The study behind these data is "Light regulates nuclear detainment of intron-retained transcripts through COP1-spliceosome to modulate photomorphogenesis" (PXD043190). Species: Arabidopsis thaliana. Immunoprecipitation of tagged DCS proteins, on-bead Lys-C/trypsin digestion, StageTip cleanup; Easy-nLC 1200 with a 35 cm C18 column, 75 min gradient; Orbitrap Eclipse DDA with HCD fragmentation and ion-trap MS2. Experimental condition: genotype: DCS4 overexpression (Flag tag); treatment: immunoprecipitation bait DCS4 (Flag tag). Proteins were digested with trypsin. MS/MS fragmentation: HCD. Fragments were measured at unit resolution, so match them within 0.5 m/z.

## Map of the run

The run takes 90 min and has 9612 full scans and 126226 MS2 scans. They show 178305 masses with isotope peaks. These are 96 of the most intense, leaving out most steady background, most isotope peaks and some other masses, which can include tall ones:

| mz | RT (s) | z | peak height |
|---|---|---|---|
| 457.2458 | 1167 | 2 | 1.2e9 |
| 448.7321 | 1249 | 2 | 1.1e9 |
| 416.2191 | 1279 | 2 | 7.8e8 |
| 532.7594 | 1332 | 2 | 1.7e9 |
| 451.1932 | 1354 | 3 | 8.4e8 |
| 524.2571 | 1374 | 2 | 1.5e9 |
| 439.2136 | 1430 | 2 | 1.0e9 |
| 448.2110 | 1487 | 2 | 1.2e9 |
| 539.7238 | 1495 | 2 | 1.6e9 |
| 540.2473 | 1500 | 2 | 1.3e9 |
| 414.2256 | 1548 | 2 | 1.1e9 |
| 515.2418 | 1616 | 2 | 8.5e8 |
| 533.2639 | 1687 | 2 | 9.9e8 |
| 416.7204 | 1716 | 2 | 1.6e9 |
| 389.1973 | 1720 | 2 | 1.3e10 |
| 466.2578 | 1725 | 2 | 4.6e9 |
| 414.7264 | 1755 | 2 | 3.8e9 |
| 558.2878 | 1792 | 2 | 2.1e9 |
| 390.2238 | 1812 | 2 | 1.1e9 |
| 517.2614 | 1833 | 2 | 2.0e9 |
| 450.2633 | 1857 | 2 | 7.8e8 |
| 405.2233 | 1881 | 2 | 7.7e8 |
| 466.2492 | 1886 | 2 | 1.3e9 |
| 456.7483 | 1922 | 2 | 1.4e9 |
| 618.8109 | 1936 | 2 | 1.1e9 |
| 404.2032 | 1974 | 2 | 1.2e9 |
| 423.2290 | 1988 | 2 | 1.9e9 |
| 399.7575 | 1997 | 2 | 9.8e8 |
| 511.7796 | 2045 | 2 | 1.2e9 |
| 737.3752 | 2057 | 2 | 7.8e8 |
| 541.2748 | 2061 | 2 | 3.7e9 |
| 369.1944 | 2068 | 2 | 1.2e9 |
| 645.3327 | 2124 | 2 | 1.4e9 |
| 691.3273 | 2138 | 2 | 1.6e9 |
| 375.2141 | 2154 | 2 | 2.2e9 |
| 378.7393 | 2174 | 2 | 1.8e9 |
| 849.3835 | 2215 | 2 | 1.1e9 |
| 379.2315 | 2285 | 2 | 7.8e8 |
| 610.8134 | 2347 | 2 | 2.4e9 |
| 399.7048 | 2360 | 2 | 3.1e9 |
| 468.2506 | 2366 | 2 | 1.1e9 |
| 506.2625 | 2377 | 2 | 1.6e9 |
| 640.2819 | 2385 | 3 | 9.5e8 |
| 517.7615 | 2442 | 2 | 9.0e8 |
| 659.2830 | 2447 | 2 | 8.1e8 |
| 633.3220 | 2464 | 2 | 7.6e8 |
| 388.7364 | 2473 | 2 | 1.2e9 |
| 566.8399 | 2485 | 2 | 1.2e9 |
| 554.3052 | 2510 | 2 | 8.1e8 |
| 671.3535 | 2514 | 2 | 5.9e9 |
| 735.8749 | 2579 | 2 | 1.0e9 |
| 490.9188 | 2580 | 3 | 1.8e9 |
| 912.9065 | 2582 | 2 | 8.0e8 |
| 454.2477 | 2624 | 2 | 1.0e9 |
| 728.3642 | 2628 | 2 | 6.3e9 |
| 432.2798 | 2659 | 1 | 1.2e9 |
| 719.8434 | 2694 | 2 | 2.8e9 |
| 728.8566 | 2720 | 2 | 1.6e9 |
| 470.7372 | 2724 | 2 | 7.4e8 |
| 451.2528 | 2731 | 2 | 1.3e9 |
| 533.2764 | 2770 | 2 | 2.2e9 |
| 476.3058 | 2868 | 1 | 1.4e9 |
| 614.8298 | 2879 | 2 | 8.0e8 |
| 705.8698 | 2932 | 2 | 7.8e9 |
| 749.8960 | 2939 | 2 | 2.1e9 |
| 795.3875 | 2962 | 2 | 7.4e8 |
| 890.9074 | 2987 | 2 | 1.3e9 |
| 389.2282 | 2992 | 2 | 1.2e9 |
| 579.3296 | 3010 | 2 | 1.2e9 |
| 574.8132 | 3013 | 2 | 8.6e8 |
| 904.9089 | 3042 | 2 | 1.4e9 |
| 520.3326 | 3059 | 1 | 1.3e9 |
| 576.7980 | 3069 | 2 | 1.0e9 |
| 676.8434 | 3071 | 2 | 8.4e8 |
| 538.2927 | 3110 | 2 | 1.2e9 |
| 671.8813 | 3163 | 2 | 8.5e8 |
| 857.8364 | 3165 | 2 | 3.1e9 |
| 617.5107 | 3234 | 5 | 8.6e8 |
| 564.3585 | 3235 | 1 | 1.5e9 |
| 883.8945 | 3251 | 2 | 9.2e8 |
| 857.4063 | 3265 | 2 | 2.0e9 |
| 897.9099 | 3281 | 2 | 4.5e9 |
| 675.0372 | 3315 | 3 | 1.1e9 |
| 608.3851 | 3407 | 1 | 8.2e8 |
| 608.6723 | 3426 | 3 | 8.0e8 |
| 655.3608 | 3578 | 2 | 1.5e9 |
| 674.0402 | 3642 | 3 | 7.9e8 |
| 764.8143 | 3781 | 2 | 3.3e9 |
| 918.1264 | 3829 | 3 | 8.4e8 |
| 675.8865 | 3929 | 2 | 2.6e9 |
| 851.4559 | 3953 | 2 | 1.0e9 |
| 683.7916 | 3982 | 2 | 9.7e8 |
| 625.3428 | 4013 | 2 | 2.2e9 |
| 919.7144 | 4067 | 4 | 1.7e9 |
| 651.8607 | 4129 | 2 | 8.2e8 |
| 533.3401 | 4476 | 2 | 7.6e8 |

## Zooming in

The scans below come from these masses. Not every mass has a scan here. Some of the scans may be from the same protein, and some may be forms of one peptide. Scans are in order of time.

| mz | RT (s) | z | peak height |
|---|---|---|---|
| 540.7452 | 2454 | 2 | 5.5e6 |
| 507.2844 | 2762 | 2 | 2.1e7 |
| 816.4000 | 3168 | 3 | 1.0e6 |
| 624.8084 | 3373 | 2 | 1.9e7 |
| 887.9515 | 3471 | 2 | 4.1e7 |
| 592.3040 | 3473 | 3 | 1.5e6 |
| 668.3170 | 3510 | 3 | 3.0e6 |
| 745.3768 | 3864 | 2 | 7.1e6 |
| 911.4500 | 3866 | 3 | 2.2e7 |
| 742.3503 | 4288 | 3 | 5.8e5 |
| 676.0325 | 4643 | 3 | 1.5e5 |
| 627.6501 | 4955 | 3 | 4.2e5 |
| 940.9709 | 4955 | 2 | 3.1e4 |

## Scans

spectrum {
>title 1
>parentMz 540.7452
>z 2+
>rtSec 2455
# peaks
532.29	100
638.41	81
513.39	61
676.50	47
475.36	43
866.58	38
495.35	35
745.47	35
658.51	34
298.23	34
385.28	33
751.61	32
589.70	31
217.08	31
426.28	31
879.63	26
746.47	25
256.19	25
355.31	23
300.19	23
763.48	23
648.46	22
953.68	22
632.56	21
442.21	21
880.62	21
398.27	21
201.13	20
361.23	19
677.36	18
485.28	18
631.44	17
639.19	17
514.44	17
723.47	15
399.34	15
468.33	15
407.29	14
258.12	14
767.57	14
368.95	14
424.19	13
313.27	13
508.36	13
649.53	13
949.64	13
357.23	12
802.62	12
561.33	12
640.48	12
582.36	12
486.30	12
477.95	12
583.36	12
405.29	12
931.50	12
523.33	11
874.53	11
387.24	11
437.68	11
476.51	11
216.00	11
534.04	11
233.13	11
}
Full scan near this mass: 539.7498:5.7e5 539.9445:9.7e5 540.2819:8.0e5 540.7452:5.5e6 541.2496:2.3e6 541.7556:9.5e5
Leading candidate: SPAEGAYSEGL 0.99
From: hypothetical protein (AN1_LOCUS6189, A0A654EN28)
Fragment ions: b3 (256.19), a4 (357.23), b4 (385.28), y4 (405.29), b5 (442.21), b6-H2O (495.35), b6 (513.39), b6 isotope (514.44), a7 (648.46), b7 (676.50), b7 isotope (677.36), b8-H2O (745.47), b8 (763.48), b9-H2O (874.53), b10-H2O (931.50), b10 (949.64)

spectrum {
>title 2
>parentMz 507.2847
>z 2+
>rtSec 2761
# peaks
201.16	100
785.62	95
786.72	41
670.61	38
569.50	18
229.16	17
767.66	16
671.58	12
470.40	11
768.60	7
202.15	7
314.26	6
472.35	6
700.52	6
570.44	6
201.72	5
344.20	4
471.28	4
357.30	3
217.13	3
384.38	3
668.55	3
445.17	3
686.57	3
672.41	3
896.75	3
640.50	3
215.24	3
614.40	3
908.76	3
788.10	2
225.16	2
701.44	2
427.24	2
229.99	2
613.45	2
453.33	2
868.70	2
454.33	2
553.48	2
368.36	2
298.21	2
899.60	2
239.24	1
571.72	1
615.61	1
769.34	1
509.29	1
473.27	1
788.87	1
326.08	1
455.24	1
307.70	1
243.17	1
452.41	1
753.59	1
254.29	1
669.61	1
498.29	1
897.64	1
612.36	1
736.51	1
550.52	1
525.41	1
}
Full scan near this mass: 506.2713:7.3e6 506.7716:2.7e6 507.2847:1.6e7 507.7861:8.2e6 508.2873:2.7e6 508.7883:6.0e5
Leading candidate: DLDTVRPVV 0.99
From: Chloroplast stem-loop binding protein of 41 kDa a, chloroplastic (CSP41A, Q9LYA9)
Fragment ions: a2 (201.16), y2 (217.13), b2 (229.16), y3 (314.26), b3 (344.20), b4-H2O (427.24), b4 (445.17), y4 (470.40), y4 isotope (471.28), y5 (569.50), y5 isotope (570.44), y6 (670.61), y6 isotope (671.58), b6 (700.52), b6 isotope (701.44), y7-H2O (767.66), y7 (785.62), y7 isotope (786.72), b8 (896.75), b8 isotope (897.64)

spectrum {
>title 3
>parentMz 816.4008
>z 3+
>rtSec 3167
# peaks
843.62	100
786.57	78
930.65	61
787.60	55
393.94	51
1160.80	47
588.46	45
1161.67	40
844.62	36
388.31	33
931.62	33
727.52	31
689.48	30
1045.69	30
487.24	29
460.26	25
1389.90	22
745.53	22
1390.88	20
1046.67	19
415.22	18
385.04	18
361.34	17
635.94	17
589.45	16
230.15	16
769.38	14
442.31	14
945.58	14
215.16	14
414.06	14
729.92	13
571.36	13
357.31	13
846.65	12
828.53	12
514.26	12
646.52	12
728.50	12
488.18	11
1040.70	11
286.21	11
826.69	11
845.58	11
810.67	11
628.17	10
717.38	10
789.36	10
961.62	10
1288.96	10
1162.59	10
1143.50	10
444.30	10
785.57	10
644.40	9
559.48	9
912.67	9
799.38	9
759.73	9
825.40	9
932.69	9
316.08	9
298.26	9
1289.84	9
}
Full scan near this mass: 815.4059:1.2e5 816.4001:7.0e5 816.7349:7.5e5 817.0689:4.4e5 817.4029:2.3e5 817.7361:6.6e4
Leading candidate: GTSDVEGVVTLTQDDSGPTTVNVR 0.99
From: Superoxide dismutase [Cu-Zn] 2, chloroplastic (CSD2, O78310)
Fragment ions: b4 (361.34), y3 (388.31), y7++ (393.94), b5-H2O (442.31), b5 (460.26), y4 (487.24), y4 isotope (488.18), y5 (588.46), b13++ (644.40), b7 (646.52), y6 (689.48), b8-H2O (727.52), b8-H2O isotope (728.50), b8 (745.53), b15++ (759.73), y7 (786.57), p-H2O+++ (810.67), y8 (843.62), y9-H2O (912.67), b10 (945.58), b11-H2O (1040.70), y10 (1045.69), y10 isotope (1046.67), y11 (1160.80), y11 isotope (1161.67), y13 (1389.90), y13 isotope (1390.88)

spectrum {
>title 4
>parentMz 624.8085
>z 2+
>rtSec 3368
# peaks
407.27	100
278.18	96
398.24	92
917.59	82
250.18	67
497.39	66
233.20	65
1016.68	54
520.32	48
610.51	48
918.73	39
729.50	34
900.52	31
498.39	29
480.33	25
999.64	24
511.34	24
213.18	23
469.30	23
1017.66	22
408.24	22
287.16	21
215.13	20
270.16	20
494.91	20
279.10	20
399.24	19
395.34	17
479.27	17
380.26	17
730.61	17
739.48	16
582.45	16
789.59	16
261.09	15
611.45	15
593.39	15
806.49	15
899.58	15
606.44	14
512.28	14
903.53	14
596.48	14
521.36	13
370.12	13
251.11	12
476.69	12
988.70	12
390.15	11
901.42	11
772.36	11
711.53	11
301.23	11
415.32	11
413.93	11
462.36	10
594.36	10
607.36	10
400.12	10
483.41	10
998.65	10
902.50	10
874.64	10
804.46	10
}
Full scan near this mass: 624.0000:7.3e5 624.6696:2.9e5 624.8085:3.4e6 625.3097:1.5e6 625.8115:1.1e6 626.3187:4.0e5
Leading candidate: NYELPDGQVIT 0.99
From: Actin-7 (ACT7, P53492) (or a close relative)
Fragment ions: y2 (233.20), a2 (250.18), b2 (278.18), b3-NH3 (390.15), b3 (407.27), b3 isotope (408.24), b4 (520.32), b4 isotope (521.36), y7 (729.50), y7 isotope (730.61), b7 (789.59), b8-H2O (899.58), b8-NH3 (900.52), b8-NH3 isotope (901.42), b8 (917.59), b8 isotope (918.73), b9-H2O (998.65), b9 (1016.68), b9 isotope (1017.66)

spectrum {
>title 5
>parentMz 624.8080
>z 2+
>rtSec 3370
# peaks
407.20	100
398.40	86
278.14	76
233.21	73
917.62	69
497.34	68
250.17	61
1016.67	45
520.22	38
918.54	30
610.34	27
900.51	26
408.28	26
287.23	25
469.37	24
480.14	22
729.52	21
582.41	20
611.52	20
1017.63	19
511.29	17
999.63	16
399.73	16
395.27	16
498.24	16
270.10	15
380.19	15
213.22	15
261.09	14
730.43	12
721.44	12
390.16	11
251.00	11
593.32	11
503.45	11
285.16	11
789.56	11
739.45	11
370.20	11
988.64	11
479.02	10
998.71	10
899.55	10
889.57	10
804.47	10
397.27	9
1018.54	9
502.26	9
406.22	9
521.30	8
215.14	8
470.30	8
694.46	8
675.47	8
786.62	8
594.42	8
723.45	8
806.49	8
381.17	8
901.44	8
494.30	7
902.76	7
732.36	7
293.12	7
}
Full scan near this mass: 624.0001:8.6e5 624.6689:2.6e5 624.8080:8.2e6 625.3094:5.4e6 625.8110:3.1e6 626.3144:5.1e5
Same precursor as scan 4 and at about the same time. Recurring here: that scan's b2, b3, b4, b7, b8, b9, y2 and y7.
Leading candidate: NYELPDGQVIT 0.99
From: Actin-7 (ACT7, P53492) (or a close relative)
Fragment ions: y2-H2O (215.14), y2 (233.21), a2 (250.17), b2-NH3 (261.09), b2 (278.14), b3-NH3 (390.16), b3 (407.20), b3 isotope (408.28), b4-H2O (502.26), b4 (520.22), b4 isotope (521.30), y7 (729.52), y7 isotope (730.43), b6 (732.36), b7 (789.56), b8-H2O (899.55), b8-NH3 (900.51), b8-NH3 isotope (901.44), b8 (917.62), b8 isotope (918.54), b9 (1016.67), b9 isotope (1017.63)

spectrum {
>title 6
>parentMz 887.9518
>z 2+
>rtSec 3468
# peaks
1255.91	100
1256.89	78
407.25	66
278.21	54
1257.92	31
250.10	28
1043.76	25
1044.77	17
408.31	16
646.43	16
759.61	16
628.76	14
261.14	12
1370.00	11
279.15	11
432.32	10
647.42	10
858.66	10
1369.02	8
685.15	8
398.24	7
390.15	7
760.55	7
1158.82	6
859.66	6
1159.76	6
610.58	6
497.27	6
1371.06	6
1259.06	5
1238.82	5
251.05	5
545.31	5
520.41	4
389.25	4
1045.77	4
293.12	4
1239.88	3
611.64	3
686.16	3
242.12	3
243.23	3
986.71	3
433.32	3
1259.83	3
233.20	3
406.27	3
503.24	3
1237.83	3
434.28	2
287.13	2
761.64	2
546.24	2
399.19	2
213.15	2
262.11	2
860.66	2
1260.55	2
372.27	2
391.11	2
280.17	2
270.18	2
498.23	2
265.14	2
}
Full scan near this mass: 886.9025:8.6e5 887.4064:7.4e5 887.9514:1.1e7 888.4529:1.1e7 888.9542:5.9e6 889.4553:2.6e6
Against scan 4, this peptide measures about 526.29 Da heavier. The peaks in common include that scan's b2, b3 and b4. Shifted by that mass: scan 4's y2 to 759.61 (y7 here), y7 to 1255.91 (y12 here).
Leading candidate: NYELPDGQVITIGAER 0.99
From: Actin-7 (ACT7, P53492) (or a close relative)
Fragment ions: a2 (250.10), b2-NH3 (261.14), b2 (278.21), b3-H2O (389.25), b3-NH3 (390.15), b3-NH3 isotope (391.11), b3 (407.25), b3 isotope (408.31), y4 (432.32), y4 isotope (433.32), b4-NH3 (503.24), b4 (520.41), y5 (545.31), y12++ (628.76), y6 (646.43), y13++ (685.15), y7 (759.61), y7 isotope (760.55), y8 (858.66), y8 isotope (859.66), y9 (986.71), y10 (1043.76), y10 isotope (1044.77), y11 (1158.82), y12-H2O (1237.83), y12-NH3 (1238.82), y12-NH3 isotope (1239.88), y12 (1255.91), y12 isotope (1256.89), y13 (1369.02)

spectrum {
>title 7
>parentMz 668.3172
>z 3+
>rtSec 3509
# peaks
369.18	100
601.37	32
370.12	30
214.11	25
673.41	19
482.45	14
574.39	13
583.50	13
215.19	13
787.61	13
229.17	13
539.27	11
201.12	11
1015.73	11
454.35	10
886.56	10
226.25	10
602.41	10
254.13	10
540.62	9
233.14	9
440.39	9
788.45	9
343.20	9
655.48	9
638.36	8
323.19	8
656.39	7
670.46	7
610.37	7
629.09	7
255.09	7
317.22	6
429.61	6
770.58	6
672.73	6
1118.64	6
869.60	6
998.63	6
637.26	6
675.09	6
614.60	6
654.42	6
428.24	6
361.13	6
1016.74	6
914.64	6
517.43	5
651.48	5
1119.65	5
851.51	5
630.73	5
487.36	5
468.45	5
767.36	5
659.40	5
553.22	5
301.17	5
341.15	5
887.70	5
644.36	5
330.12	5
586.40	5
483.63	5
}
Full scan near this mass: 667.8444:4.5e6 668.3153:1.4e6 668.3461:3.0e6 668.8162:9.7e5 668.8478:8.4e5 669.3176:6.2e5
Leading candidate: NVSTGDVNVEMNAAPGVDLT 0.99
From: Keratin, type I cytoskeletal 10 (KRT10, P13645, Homo sapiens) (or a close relative), a common contaminant
Fragment ions: b2 (214.11), y2 (233.14), b3 (301.17), b6 (574.39), y6-H2O (583.50), y6 (601.37), y6 isotope (602.41), y7-H2O (654.42), b7-H2O or y7-NH3 (655.48), b7 (673.41), b8 (787.61), b9-NH3 (869.60), b9 (886.56), b9 isotope (887.70), b10 (1015.73), b10 isotope (1016.74)

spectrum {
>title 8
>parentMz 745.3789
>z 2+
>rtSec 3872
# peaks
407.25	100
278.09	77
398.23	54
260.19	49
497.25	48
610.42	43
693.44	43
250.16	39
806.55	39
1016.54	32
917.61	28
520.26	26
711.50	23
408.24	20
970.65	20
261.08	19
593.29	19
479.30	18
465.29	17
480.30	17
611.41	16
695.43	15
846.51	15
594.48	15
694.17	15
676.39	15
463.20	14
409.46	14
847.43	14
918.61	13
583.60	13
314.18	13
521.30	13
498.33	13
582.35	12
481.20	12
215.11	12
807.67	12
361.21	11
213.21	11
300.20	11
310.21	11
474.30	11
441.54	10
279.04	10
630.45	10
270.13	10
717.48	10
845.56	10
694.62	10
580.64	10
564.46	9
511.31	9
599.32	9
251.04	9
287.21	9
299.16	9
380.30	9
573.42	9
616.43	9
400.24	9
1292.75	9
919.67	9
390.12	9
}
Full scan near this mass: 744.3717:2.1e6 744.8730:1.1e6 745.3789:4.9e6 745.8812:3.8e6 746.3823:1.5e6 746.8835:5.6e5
Relative to scan 4, this peptide measures about 241.14 Da heavier. Shared peaks include that scan's b2, b3, b4, b8 and b9. Shifted by that mass: scan 4's y2 to 474.30 (y5 here), y7 to 970.65 (y10 here).
Leading candidate: NYELPDGQVITIGA 0.95
From: Actin-7 (ACT7, P53492) (or a close relative)
Fragment ions: a2 (250.16), y3 (260.19), b2 (278.09), y4 (361.21), b3-NH3 (390.12), b3 (407.25), b3 isotope (408.24), y5 (474.30), b4 (520.26), y6 (573.42), b5-H2O (599.32), b8 (917.61), b8 isotope (918.61), y10 (970.65), b9 (1016.54)

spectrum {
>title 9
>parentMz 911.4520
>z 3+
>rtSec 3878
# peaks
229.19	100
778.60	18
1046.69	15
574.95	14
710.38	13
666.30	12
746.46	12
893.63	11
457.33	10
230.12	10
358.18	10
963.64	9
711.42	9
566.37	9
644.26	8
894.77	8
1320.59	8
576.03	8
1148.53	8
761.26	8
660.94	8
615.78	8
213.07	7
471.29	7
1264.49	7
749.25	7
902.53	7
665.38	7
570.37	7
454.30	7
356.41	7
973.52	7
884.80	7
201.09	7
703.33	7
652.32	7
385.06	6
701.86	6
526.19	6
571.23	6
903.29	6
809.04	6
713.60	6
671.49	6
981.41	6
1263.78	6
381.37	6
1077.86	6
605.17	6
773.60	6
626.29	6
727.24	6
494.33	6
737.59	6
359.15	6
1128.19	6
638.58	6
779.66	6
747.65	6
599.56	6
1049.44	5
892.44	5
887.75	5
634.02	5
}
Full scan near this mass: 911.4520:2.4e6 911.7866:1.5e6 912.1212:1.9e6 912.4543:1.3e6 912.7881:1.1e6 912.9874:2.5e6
Leading candidate: HAGDLGNINANADGVAETTIVDNQIPL 0.90
From: Superoxide dismutase [Cu-Zn] 2, chloroplastic (CSD2, O78310)
Fragment ions: y2 (229.19), b5 (494.33), y5-H2O (566.37), b12++ (574.95), b14++ (660.94), b7 (665.38), b15++ (710.38), b8 (778.60), b8 isotope (779.66), b9 (892.44), y8-H2O (893.63), b10 (963.64), b12 (1148.53), b14 (1320.59)

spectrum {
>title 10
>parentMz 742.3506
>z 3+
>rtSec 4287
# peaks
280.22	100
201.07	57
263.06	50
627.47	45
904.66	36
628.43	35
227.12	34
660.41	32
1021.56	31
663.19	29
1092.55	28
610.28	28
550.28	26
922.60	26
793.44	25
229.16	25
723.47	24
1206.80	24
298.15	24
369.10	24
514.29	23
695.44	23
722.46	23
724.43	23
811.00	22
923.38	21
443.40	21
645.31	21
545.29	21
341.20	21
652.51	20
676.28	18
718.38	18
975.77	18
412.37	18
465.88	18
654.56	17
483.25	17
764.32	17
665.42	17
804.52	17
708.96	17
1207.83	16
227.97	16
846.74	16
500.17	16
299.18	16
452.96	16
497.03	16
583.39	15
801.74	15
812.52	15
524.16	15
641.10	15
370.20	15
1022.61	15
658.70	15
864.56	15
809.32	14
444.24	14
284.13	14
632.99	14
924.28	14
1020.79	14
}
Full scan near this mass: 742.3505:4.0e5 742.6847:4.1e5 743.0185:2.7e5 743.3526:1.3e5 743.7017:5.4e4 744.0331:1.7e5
Leading candidate: DLSSM[Oxidation]LTSAVANPEAASGNIFN 0.99
From: Chloroplast stem-loop binding protein of 41 kDa a, chloroplastic (CSP41A, Q9LYA9)
Fragment ions: a2 (201.07), b2 (229.16), y2 (280.22), b5 (550.28), b13++ (652.51), y7 (722.46), y8 (793.44), y9 or b9 (922.60), b10 (1021.56), b10 isotope (1022.61), b11 (1092.55)

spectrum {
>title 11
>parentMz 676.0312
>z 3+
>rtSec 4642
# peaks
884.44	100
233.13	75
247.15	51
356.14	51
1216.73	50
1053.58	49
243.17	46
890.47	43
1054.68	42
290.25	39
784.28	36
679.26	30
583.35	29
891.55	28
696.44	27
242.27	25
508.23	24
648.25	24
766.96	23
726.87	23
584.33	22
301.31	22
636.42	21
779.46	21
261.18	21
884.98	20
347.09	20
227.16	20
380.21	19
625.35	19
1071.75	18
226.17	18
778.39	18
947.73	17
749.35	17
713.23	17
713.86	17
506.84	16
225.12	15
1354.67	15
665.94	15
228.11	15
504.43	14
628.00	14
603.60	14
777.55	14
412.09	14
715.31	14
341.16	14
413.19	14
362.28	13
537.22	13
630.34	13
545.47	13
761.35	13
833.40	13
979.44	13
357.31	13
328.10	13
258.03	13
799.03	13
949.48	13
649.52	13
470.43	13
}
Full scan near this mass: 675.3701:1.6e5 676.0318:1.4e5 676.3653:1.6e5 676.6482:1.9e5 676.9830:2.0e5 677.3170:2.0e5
Leading candidate: NQILNLTTDNANILLQID 0.40
From: Keratin, type I cytoskeletal 10 (KRT10, P13645, Homo sapiens) (or a close relative), a common contaminant, if the peptide is right
Fragment ions: b2-H2O (225.12), b2 (243.17), y2 (247.15), b3 (356.14), b3 isotope (357.31), b5 (583.35), b6 (696.44), b13++ (713.86), b7-H2O (779.46), b16++ (890.47)

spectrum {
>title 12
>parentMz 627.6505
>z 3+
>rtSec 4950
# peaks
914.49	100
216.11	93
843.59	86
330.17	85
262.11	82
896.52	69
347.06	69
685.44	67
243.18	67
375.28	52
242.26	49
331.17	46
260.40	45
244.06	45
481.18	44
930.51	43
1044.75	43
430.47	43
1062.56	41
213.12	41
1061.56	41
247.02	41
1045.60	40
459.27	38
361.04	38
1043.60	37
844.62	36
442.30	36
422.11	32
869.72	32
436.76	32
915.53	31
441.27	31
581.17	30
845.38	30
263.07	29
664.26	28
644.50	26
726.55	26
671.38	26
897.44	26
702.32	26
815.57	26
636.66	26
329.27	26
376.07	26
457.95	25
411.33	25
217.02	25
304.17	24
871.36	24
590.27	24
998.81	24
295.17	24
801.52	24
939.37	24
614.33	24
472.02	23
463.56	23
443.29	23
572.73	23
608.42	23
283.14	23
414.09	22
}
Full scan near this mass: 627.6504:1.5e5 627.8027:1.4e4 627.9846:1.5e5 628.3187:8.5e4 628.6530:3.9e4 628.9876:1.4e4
Leading candidate: LVDTNGAGDAFVGGFLSQL 0.90
From: Adenosine kinase 1 (ADK1, Q9SF85)
Fragment ions: b2 (213.12), y2-H2O (242.26), y2 (260.40), y3-H2O (329.27), y3 (347.06), b4-H2O (411.33), b9++ (422.11), b10++ (457.95), b12++ (581.17), y6 (664.26), b7 (671.38), b9 (843.59), b9 isotope (844.62), b10 (914.49), b10 isotope (915.53), b11 (1061.56)

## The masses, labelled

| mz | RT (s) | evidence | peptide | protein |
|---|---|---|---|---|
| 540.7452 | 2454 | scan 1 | SPAEGAYSEGL | hypothetical protein (A0A654EN28) |
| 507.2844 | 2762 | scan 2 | DLDTVRPVV | CSP41A |
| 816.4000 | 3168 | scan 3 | GTSDVEGVVTLTQDDSGPTTVNVR | CSD2 |
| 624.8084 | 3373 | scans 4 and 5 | NYELPDGQVIT | ACT7 (or a close relative) |
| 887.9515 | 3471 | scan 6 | NYELPDGQVITIGAER | ACT7 (or a close relative) |
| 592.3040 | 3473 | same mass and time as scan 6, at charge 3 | NYELPDGQVITIGAER | ACT7 (or a close relative) |
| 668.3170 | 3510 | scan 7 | NVSTGDVNVEMNAAPGVDLT | KRT10 of Homo sapiens (or a close relative), a contaminant |
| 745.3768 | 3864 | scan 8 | NYELPDGQVITIGA | ACT7 (or a close relative) |
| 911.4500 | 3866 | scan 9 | HAGDLGNINANADGVAETTIVDNQIPL | CSD2 |
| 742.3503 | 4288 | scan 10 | DLSSM[Oxidation]LTSAVANPEAASGNIFN | CSP41A |
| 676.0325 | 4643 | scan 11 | NQILNLTTDNANILLQID (only a guess) | KRT10 of Homo sapiens (or a close relative), a contaminant, if the peptide is right |
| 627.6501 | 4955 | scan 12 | LVDTNGAGDAFVGGFLSQL | ADK1 |
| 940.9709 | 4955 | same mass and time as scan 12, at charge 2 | LVDTNGAGDAFVGGFLSQL | ADK1 |

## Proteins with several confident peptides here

- Scans 2 and 10: 2 peptides of Chloroplast stem-loop binding protein of 41 kDa a, chloroplastic (CSP41A, Q9LYA9). These scans cover residues 168-176 and 278-299 of its 406 residues.
- Scans 3 and 9: 2 peptides of Superoxide dismutase [Cu-Zn] 2, chloroplastic (CSD2, O78310). These scans cover residues 73-96 and 142-168 of its 216 residues.
- Scans 4, 5, 6 and 8: 3 peptides of Actin-7 (ACT7, P53492). These scans cover residues 241-256 of its 377 residues. Each could also come from a close relative.